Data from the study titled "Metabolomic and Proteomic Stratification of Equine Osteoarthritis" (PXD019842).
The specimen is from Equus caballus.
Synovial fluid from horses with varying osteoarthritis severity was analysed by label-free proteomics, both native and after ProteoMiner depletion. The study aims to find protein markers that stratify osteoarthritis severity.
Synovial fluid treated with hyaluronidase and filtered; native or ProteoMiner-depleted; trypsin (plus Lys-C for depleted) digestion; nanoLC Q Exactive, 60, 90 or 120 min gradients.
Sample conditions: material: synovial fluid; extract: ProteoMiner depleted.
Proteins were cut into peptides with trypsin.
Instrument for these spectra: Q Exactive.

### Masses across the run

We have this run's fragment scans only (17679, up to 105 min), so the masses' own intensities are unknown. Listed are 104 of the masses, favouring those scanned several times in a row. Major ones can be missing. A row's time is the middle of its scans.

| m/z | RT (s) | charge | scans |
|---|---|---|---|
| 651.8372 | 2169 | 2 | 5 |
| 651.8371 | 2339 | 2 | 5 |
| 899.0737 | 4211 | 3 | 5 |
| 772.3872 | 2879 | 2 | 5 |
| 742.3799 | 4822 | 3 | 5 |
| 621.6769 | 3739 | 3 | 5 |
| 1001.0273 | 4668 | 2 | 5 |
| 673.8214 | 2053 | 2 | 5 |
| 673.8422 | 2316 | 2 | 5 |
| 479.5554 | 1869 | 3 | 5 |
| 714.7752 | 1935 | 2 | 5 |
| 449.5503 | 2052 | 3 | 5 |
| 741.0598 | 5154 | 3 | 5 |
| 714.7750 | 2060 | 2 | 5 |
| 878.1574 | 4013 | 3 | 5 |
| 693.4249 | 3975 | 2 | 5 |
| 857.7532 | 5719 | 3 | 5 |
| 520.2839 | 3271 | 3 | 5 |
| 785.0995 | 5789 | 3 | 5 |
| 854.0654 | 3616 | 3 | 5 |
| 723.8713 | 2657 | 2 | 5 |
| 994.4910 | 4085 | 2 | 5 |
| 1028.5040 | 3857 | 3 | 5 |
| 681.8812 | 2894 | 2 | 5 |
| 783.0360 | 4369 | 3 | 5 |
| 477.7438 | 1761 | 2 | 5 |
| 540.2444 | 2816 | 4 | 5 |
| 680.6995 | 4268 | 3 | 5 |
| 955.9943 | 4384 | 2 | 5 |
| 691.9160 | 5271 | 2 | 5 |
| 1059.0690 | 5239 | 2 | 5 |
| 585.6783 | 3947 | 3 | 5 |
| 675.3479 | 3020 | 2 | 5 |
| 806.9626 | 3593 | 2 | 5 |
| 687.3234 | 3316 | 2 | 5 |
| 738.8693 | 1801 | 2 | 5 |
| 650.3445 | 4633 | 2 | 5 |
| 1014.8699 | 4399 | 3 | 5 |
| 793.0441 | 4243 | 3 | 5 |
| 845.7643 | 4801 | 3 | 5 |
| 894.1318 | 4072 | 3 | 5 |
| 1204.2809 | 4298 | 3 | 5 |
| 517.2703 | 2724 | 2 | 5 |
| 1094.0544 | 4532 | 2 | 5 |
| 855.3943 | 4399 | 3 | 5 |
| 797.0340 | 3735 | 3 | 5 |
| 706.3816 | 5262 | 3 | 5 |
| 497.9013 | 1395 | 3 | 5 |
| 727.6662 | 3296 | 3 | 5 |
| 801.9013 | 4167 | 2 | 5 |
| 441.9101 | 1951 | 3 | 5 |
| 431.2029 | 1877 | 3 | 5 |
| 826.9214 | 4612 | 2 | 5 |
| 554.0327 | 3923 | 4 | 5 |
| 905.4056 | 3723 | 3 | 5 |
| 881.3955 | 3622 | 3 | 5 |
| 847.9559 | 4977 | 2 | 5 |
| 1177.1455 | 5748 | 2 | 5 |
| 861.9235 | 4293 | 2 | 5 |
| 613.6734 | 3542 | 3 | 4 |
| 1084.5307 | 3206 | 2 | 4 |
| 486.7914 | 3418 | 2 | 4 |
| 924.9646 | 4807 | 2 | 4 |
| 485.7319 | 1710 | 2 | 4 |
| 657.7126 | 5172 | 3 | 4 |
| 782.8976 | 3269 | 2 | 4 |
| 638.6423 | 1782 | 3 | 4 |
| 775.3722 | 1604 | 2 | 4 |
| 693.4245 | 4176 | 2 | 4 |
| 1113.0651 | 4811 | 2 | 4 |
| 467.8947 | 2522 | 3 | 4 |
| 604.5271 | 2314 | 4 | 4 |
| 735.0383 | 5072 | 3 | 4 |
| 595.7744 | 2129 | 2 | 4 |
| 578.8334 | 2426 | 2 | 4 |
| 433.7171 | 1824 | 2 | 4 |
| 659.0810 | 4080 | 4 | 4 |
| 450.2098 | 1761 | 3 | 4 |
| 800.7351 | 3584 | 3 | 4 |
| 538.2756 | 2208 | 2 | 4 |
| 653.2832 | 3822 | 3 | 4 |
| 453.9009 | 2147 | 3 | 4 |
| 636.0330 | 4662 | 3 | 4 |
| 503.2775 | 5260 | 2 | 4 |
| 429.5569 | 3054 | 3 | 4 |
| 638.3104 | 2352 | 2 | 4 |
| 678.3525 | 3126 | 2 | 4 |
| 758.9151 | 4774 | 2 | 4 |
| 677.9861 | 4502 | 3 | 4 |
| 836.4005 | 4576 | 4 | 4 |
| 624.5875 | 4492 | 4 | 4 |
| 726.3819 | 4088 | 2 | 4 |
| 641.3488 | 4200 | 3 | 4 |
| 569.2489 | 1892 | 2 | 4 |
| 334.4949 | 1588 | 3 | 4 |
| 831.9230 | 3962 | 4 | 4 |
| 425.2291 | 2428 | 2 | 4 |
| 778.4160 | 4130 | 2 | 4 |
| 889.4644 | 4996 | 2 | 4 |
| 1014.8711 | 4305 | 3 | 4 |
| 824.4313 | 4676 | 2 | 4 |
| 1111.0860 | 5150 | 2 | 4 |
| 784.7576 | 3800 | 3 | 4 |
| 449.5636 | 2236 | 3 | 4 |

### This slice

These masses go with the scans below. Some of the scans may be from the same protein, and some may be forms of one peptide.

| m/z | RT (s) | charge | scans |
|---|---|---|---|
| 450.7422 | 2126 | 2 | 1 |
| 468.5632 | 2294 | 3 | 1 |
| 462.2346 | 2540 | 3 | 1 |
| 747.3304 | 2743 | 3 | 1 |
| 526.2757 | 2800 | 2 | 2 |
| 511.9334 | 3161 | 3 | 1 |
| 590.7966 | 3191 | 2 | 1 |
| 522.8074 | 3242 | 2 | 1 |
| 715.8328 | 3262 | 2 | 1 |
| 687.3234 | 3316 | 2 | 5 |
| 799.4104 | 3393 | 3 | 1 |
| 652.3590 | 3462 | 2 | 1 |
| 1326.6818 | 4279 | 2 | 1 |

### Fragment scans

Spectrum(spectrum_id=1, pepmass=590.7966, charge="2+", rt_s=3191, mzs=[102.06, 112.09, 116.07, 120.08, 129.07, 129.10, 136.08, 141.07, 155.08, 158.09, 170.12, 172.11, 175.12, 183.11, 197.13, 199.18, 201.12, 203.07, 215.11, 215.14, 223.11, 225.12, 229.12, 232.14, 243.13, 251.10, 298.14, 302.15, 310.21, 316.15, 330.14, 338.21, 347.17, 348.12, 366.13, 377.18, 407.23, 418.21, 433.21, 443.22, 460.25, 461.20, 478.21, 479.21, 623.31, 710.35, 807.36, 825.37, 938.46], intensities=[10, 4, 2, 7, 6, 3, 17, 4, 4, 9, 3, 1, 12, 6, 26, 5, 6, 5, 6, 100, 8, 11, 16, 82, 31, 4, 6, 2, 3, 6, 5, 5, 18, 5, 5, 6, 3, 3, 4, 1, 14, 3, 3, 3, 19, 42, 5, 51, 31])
Peptide call: ELLDSYIDGR
Assignment confidence: very strong
Alternative assignments: none found
Protein: Prothrombin (F2, F7BFJ1)
Identified fragments:
102.06  a1
112.09  imm(R-NH3)
136.08  imm(Y)
158.09  y1-NH3
175.12  y1
201.12  int(LD-CO)
203.07  int(DS)
215.11  y2-NH3
215.14  a2
223.11  int(SY-CO)
225.12  b2-H2O
229.12  int(LD)
232.14  y2
243.13  b2
251.10  int(SY)
298.14  int(LDS-H2O)
316.15  int(LDS)
330.14  y3-NH3
338.21  b3-H2O
347.17  y3
348.12  int(DSY-H2O)
366.13  int(DSY)
443.22  y4-NH3
460.25  y4
479.21  int(LDSY)
623.31  y5
710.35  y6
807.36  y7-H2O
825.37  y7
938.46  y8

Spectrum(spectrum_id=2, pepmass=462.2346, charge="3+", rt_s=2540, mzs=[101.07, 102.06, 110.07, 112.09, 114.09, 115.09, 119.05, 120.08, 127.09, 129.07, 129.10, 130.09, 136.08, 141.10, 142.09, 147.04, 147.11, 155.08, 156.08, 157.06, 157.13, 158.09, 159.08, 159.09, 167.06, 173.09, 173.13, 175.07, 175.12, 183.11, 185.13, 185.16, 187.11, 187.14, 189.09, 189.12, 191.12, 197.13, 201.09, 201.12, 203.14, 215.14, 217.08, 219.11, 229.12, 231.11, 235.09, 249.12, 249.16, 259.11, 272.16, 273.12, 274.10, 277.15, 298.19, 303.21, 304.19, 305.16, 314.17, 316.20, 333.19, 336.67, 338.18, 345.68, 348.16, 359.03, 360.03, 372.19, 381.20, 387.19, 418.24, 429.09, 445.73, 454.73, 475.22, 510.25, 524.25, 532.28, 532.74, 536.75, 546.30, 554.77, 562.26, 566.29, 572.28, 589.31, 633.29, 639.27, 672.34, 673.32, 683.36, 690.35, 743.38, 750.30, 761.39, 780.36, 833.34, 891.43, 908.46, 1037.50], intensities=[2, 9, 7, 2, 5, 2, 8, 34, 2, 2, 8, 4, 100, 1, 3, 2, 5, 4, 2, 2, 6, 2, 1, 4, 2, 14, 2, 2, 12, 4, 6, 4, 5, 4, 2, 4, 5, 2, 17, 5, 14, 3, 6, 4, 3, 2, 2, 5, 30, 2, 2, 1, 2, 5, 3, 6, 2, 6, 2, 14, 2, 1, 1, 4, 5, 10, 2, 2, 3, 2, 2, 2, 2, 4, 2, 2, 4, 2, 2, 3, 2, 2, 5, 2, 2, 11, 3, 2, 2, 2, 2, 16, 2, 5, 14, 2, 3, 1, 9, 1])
Peptide call: YLAEFATGNDRK
Assignment confidence: very strong
Alternative assignments: none found
Protein: 14-3-3 protein epsilon (YWHAE, F6XA04)
Identified fragments:
102.06  imm(E)
112.09  imm(R-NH3)
120.08  imm(F)
129.10  y1-H2O
130.09  y1-NH3
136.08  imm(Y)
147.11  y1
155.08  int(AT-H2O)
157.13  int(LA-CO)
159.08  int(TG)
173.09  int(AT)
185.13  int(LA)
191.12  int(FA-CO)
201.09  int(AE)
219.11  int(FA)
249.16  a2
273.12  int(TGN)
277.15  b2
303.21  y2
314.17  int(LAE)
336.67  y6-H2O 2+
345.68  y6 2+
348.16  int(AEF)
372.19  y7-H2O 2+
381.20  y7 2+
418.24  y3
445.73  y8-H2O 2+
454.73  y8 2+
510.25  y9-H2O 2+
532.28  y4
554.77  y10 2+
572.28  y5-NH3
589.31  y5
672.34  y6-H2O
673.32  y6-NH3
690.35  y6
743.38  y7-H2O
761.39  y7
891.43  y8-NH3
908.46  y8
1037.50  y9

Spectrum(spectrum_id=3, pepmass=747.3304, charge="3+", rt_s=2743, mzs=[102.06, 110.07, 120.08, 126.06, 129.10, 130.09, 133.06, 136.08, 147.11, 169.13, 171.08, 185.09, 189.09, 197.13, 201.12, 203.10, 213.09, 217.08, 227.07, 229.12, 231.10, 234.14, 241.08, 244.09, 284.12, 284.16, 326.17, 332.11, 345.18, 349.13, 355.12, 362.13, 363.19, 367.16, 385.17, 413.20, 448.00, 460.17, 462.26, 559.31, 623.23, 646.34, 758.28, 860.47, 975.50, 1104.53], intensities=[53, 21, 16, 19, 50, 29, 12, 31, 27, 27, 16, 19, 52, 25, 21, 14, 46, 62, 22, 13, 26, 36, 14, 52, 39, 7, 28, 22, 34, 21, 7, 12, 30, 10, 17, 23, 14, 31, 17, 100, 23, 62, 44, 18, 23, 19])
Peptide call: SEDQYPDATEEDLTSPVESK
Assignment confidence: very strong
Alternative assignments: none found
Protein: Secreted phosphoprotein 1 (SPP1, F7AYC1)
Identified fragments:
102.06  imm(E)
129.10  y1-H2O
130.09  y1-NH3
136.08  imm(Y)
147.11  y1
169.13  int(PV-CO)
185.09  int(SP)
189.09  a2
197.13  int(PV)
201.12  int(DL-CO)
203.10  int(TE-CO)
213.09  int(PD)
217.08  b2
229.12  int(DL)
231.10  int(TE)
234.14  y2
244.09  int(DQ)
284.12  int(PDA)
284.16  int(SPV)
326.17  int(PVE)
332.11  b3
345.18  y3-H2O
363.19  y3
385.17  int(PDAT)
413.20  int(SPVE)
460.17  b4
462.26  y4
559.31  y5
623.23  b5
646.34  y6
860.47  y8
975.50  y9
1104.53  y10

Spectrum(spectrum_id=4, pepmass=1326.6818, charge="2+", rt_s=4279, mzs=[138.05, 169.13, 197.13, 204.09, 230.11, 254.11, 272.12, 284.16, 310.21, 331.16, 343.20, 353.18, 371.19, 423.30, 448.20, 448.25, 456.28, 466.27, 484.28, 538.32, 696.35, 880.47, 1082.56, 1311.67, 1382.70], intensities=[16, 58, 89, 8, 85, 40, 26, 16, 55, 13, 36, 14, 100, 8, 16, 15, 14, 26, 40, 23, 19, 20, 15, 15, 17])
Peptide call: SSPVIIDASTAIDAPSNLHFLATTPN
Assignment confidence: strong
Alternative assignments: none found
Protein: Fibronectin (FN1, Q28377)
Identified fragments:
169.13  int(PV-CO)
197.13  int(PV)
230.11  y2
254.11  b3-H2O
272.12  b3
284.16  int(SPV)
310.21  int(PVI)
331.16  y3
343.20  a4
353.18  b4-H2O
371.19  b4
423.30  int(PVII)
456.28  a5
466.27  b5-H2O
484.28  b5
538.32  int(PVIID)
696.35  int(PSNLHF)
1311.67  y12
1382.70  y13

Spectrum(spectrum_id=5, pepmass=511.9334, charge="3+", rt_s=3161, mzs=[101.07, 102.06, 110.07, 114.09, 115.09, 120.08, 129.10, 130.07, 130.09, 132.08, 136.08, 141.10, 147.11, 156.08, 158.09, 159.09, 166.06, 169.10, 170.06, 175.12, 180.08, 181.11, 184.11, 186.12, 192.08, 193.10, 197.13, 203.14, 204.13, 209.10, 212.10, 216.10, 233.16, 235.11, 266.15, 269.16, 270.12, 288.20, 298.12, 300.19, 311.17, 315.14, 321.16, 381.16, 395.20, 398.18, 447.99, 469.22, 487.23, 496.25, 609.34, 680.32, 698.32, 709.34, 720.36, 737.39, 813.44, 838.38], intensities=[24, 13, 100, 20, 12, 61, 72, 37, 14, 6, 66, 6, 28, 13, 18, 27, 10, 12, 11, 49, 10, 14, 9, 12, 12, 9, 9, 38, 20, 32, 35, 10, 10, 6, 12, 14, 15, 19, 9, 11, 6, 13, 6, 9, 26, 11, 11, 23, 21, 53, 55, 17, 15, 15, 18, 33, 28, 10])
Peptide call: QWTAPNVQLTGYR
Assignment confidence: very strong
Alternative assignments: none found
Protein: Fibronectin (FN1, Q28377)
Identified fragments:
101.07  a1
136.08  imm(Y)
158.09  y1-NH3
159.09  imm(W)
175.12  y1
298.12  b2-NH3
311.17  int(PNV)
315.14  b2
321.16  y2-NH3
395.20  y3
398.18  b3-H2O
469.22  b4-H2O
487.23  b4
496.25  y4
609.34  y5
680.32  b6-H2O
698.32  b6
720.36  y6-NH3
737.39  y6

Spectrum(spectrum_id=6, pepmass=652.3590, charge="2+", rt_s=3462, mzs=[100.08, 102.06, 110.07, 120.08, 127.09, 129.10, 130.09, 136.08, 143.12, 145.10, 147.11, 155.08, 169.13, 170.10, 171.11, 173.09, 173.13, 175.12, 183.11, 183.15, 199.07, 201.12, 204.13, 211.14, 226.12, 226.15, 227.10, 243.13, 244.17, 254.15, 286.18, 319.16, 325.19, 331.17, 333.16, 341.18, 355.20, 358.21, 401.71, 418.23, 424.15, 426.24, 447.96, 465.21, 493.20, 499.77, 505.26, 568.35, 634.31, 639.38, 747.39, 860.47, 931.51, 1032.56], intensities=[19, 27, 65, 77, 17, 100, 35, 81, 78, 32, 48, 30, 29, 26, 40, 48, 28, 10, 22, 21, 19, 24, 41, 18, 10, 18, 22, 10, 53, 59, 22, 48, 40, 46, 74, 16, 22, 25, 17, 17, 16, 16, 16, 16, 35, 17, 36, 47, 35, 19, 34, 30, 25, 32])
Peptide call: ATVTALIESVDGK
Assignment confidence: very strong
Alternative assignments: none found
Protein: Calcium-activated chloride channel regulator 1 (CLCA1, Q2TU62)
Identified fragments:
102.06  imm(E)
129.10  y1-H2O
130.09  y1-NH3
145.10  a2
147.11  y1
155.08  b2-H2O
173.09  b2
204.13  y2
244.17  a3
254.15  b3-H2O
286.18  int(TAL)
319.16  y3
355.20  b4-H2O
418.23  y4
426.24  b5-H2O
505.26  y5
634.31  y6
747.39  y7
860.47  y8
931.51  y9
1032.56  y10

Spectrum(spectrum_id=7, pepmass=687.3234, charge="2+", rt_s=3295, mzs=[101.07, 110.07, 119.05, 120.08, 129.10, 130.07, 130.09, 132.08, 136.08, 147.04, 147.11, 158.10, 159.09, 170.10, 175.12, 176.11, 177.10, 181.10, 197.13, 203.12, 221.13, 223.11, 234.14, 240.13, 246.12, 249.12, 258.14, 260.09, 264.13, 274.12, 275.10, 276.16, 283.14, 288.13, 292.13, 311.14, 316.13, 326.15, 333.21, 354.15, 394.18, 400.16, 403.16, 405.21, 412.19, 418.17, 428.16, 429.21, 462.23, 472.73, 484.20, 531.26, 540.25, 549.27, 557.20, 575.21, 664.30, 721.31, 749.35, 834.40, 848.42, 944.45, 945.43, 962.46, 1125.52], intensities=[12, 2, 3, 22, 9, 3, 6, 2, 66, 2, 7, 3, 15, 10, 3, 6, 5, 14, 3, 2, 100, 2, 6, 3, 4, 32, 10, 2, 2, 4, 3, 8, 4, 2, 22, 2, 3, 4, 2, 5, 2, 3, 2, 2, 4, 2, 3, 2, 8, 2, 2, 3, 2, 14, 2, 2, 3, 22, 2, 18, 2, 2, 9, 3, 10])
Peptide call: TFYQIGDSWEK
Assignment confidence: very strong
Alternative assignments: none found
Protein: Fibronectin (FN1, Q28377)
Identified fragments:
101.07  imm(Q)
120.08  imm(F)
129.10  y1-H2O
130.09  y1-NH3
136.08  imm(Y)
147.11  y1
159.09  imm(W)
221.13  a2
246.12  int(SW-CO)
249.12  b2
258.14  y2-H2O
260.09  int(GDS)
264.13  int(YQ-CO)
274.12  int(SW)
276.16  y2
283.14  int(FY-CO)
288.13  int(WE-CO)
292.13  int(YQ)
311.14  int(FY)
316.13  int(WE)
394.18  b3-H2O
403.16  int(SWE)
405.21  int(YQI)
412.19  b3
462.23  y3
472.73  y8-H2O 2+
531.26  y4-H2O
540.25  b4
549.27  y4
664.30  y5
721.31  y6
834.40  y7
944.45  y8-H2O
945.43  y8-NH3
962.46  y8
1125.52  y9

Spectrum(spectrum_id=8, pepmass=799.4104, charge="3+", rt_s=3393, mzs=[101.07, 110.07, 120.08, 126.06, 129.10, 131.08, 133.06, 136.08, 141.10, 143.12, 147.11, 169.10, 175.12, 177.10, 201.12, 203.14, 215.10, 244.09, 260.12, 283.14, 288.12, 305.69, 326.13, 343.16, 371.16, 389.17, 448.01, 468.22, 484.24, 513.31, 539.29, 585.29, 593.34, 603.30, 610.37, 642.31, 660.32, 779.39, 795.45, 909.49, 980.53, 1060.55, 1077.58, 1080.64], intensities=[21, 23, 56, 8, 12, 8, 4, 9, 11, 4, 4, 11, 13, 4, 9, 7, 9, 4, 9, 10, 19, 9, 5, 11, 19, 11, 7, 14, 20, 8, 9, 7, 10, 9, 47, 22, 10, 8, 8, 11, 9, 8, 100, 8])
Peptide call: [Carbamidomethyl]-TETITGFQVDAVPANGQPPIQR
Assignment confidence: weak
Alternative assignments: TE[Carbamidomethyl]TITGFQVDAVPANGQPPIQR - very weak
The peaks do not settle the modification site.
Protein: Fibronectin (FN1, Q28377), if the peptide is right
Identified fragments, taking the likeliest candidate:
101.07  imm(Q)
120.08  imm(F)
131.08  a1
141.10  int(PA-CO)
169.10  int(PA)
175.12  y1
215.10  int(VD)
260.12  a2
283.14  int(PAN)
288.12  b2
305.69  y5 2+
343.16  int(QVD)
371.16  b3-H2O
389.17  b3
468.22  int(PANGQ)
484.24  b4-H2O
513.31  y4
539.29  y10 2+
585.29  b5-H2O
593.34  y5-NH3
603.30  b5
610.37  y5
642.31  b6-H2O
660.32  b6
795.45  y7
909.49  y8
980.53  y9
1060.55  y10-NH3
1077.58  y10

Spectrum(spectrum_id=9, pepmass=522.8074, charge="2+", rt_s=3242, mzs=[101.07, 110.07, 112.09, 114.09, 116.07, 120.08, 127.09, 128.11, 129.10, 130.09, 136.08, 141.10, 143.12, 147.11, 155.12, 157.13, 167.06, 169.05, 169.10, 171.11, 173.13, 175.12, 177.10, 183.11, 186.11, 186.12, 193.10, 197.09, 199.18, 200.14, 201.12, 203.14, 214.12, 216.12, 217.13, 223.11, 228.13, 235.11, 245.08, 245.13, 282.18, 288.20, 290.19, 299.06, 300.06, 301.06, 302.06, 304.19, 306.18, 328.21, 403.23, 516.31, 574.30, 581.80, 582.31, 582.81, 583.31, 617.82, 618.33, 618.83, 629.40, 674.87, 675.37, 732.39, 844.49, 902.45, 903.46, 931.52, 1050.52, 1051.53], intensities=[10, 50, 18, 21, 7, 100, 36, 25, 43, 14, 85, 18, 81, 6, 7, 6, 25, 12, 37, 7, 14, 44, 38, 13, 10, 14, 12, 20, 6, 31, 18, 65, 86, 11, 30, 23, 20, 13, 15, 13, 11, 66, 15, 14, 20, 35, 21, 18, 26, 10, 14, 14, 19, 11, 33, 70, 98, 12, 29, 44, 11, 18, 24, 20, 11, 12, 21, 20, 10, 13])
Peptide call: ISTNILDLR
Assignment confidence: strong
Alternative assignments: none found
Protein: Calcium-activated chloride channel regulator 1 (CLCA1, Q2TU62)
Identified fragments:
112.09  imm(R-NH3)
173.13  a2
175.12  y1
183.11  b2-H2O
201.12  b2
288.20  y2
403.23  y3
516.31  y4
629.40  y5
844.49  y7
931.52  y8

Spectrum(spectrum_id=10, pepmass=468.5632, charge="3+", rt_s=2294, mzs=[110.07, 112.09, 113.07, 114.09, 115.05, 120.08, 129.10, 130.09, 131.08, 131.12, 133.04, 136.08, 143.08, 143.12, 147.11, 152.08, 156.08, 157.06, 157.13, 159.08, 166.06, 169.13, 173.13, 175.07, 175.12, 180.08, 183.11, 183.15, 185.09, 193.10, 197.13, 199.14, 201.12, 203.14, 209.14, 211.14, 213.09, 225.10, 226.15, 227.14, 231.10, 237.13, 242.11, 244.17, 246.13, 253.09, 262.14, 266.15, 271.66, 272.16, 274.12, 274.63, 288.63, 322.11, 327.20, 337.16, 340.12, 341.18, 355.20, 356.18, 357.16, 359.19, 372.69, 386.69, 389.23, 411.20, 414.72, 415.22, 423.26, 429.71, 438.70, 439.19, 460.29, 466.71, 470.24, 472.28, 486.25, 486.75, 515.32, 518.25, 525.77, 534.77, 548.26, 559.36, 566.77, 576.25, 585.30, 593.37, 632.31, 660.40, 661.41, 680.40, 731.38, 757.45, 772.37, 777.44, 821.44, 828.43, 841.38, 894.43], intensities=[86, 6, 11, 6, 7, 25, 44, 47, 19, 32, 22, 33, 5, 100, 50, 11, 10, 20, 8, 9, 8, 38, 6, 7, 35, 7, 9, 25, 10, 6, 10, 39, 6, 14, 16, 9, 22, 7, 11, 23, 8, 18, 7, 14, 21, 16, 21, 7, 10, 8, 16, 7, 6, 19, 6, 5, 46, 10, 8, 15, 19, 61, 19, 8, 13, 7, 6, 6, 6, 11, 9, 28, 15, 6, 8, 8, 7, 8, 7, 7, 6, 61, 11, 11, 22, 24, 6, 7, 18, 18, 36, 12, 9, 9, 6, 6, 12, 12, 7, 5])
Peptide call: SDHVHPVC[Carbamidomethyl]LPDK
Assignment confidence: very strong
Alternative assignments: none found
Protein: Prothrombin (F2, F7BFJ1)
Identified fragments:
110.07  imm(H)
129.10  y1-H2O
130.09  y1-NH3
133.04  imm(C(cam))
147.11  y1
175.07  a2
262.14  y2
288.63  b5 2+
322.11  b3-H2O
337.16  b6 2+
340.12  b3
341.18  y3-H2O
357.16  int(PVC[Carbamidomethyl])
359.19  y3
386.69  b7 2+
411.20  a4
414.72  y7 2+
415.22  y7 2+ 13C
439.19  b4
466.71  b8 2+
470.24  int(PVC[Carbamidomethyl]L)
472.28  y4
548.26  a5
576.25  b5
632.31  y5
731.38  y6
772.37  b7
828.43  y7

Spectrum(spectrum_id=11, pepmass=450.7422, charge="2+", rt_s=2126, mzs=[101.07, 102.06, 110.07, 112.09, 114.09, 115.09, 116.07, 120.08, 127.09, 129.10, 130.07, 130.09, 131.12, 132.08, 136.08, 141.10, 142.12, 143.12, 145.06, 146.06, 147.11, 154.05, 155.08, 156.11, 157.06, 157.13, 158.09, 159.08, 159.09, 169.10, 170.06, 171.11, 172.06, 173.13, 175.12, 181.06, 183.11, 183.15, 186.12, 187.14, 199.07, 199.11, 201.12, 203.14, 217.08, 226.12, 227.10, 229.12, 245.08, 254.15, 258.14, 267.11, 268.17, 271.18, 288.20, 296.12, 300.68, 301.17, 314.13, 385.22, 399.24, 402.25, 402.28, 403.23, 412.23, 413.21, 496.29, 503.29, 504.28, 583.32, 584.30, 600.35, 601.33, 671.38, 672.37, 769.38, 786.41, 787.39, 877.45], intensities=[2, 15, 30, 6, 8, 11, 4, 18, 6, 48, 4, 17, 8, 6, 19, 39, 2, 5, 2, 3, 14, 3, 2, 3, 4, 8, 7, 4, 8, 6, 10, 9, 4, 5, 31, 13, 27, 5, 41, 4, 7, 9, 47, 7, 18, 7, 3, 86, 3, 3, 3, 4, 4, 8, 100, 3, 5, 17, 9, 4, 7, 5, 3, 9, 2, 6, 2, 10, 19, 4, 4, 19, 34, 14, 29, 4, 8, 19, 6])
Peptide call: LDAPTN[Deamidated]LR
Assignment confidence: strong
Alternative assignments: none found
Protein: Fibronectin (FN1, Q28377)
Identified fragments:
112.09  imm(R-NH3)
141.10  int(AP-CO)
158.09  y1-NH3
169.10  int(AP)
171.11  int(PT-CO)
175.12  y1
199.07  int(TN[Deamidated]-H2O)
199.11  int(PT)
201.12  a2
217.08  int(TN[Deamidated])
229.12  b2
271.18  y2-NH3
288.20  y2
296.12  int(PTN[Deamidated]-H2O)
301.17  y5 2+
314.13  int(PTN[Deamidated])
385.22  y3-H2O
403.23  y3
504.28  y4
583.32  y5-H2O
584.30  y5-NH3
601.33  y5
672.37  y6
769.38  y7-H2O
787.39  y7

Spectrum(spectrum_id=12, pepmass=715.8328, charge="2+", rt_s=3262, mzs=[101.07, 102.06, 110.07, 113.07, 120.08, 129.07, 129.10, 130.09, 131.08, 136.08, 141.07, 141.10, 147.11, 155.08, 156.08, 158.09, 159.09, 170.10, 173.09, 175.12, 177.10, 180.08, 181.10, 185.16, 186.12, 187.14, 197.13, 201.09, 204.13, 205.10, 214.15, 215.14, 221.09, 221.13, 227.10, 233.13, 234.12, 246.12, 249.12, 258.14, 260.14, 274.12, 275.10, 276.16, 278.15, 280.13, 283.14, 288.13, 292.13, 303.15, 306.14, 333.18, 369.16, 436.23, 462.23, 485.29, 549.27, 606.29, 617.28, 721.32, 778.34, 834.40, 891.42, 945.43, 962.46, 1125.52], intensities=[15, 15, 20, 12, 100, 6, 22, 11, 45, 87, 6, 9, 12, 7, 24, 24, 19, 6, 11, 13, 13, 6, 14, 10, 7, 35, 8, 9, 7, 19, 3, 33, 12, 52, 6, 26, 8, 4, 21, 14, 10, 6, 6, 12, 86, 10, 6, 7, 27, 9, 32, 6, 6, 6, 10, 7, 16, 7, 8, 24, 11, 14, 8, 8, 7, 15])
Compared with scan 7, the neutral mass is about 57.02 Da heavier. Recurring here: that scan's y1, y2, y3, y4, y6, y7, y8 and y9. Moved by the same mass: scan 7's b2 to 306.14.
Peptide call: [Carbamidomethyl]-TFYQIGDSWEK
Assignment confidence: moderate
Alternative assignments: none found
Protein: Fibronectin (FN1, Q28377), if the peptide is right
Identified fragments:
101.07  imm(Q)
102.06  imm(E)
120.08  imm(F)
129.10  y1-H2O
130.09  y1-NH3
131.08  a1
136.08  imm(Y)
147.11  y1
159.09  imm(W)
246.12  int(SW-CO)
258.14  y2-H2O
274.12  int(SW)
276.16  y2
278.15  a2
288.13  b2-H2O
292.13  int(YQ)
306.14  b2
462.23  y3
549.27  y4
721.32  y6
834.40  y7
945.43  y8-NH3
962.46  y8
1125.52  y9

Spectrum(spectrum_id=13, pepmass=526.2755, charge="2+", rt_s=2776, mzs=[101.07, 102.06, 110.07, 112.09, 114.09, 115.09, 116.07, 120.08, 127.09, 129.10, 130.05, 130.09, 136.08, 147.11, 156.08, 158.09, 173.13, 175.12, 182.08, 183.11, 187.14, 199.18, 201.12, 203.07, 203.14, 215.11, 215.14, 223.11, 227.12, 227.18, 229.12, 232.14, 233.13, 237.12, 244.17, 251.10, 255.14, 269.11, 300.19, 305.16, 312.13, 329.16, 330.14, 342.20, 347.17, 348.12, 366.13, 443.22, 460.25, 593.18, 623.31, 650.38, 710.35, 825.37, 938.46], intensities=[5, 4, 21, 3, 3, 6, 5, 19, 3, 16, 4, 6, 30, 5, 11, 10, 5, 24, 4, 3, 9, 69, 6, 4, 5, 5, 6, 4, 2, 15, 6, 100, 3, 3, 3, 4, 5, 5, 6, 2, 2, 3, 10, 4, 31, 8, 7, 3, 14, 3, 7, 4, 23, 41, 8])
Compared with scan 1, this peptide measures about 129.04 Da lighter. The peaks in common include scan 1's y1, y2, y3, y4, y5, y6, y7 and y8.
Peptide call: LLDSYIDGR
Assignment confidence: very strong
Alternative assignments: none found
Protein: Prothrombin (F2, F7BFJ1)
Identified fragments:
112.09  imm(R-NH3)
136.08  imm(Y)
158.09  y1-NH3
175.12  y1
199.18  a2
201.12  int(LD-CO)
203.07  int(DS)
215.11  y2-NH3
223.11  int(SY-CO)
227.18  b2
229.12  int(LD)
232.14  y2
251.10  int(SY)
329.16  y3-H2O
330.14  y3-NH3
342.20  b3
347.17  y3
348.12  int(DSY-H2O)
366.13  int(DSY)
443.22  y4-NH3
460.25  y4
623.31  y5
710.35  y6
825.37  y7
938.46  y8

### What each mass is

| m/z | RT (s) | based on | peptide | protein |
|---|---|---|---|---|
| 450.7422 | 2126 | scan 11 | LDAPTN[Deamidated]LR | FN1 |
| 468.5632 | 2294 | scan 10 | SDHVHPVC[Carbamidomethyl]LPDK | Prothrombin (F7BFJ1) |
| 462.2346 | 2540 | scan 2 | YLAEFATGNDRK | YWHAE |
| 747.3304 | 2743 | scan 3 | SEDQYPDATEEDLTSPVESK | SPP1 |
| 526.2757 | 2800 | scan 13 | LLDSYIDGR | Prothrombin (F7BFJ1) |
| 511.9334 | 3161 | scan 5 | QWTAPNVQLTGYR | FN1 |
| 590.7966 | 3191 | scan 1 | ELLDSYIDGR | Prothrombin (F7BFJ1) |
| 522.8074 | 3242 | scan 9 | ISTNILDLR | CLCA1 |
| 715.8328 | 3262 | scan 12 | [Carbamidomethyl]-TFYQIGDSWEK (uncertain) | FN1, if the peptide is right |
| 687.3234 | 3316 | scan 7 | TFYQIGDSWEK | FN1 |
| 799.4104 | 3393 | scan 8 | [Carbamidomethyl]-TETITGFQVDAVPANGQPPIQR (uncertain) | FN1, if the peptide is right |
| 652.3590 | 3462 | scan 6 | ATVTALIESVDGK | CLCA1 |
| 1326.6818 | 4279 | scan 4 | SSPVIIDASTAIDAPSNLHFLATTPN | FN1 |

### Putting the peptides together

- Scans 1, 10 and 13: 3 peptides of Prothrombin (F2, F7BFJ1). These scans cover residues 354-363 and 475-486 of its 622 residues.
- Scans 4, 5, 7 and 11: 4 peptides of Fibronectin (FN1, Q28377). These scans cover residues 568-578, 997-1004, 1832-1844 and 1983-2008 of its 2477 residues. Scans 8 and 12 may belong here too.
- Scans 6 and 9: 2 peptides of Calcium-activated chloride channel regulator 1 (CLCA1, Q2TU62). These scans cover residues 624-636 and 792-800 of its 913 residues.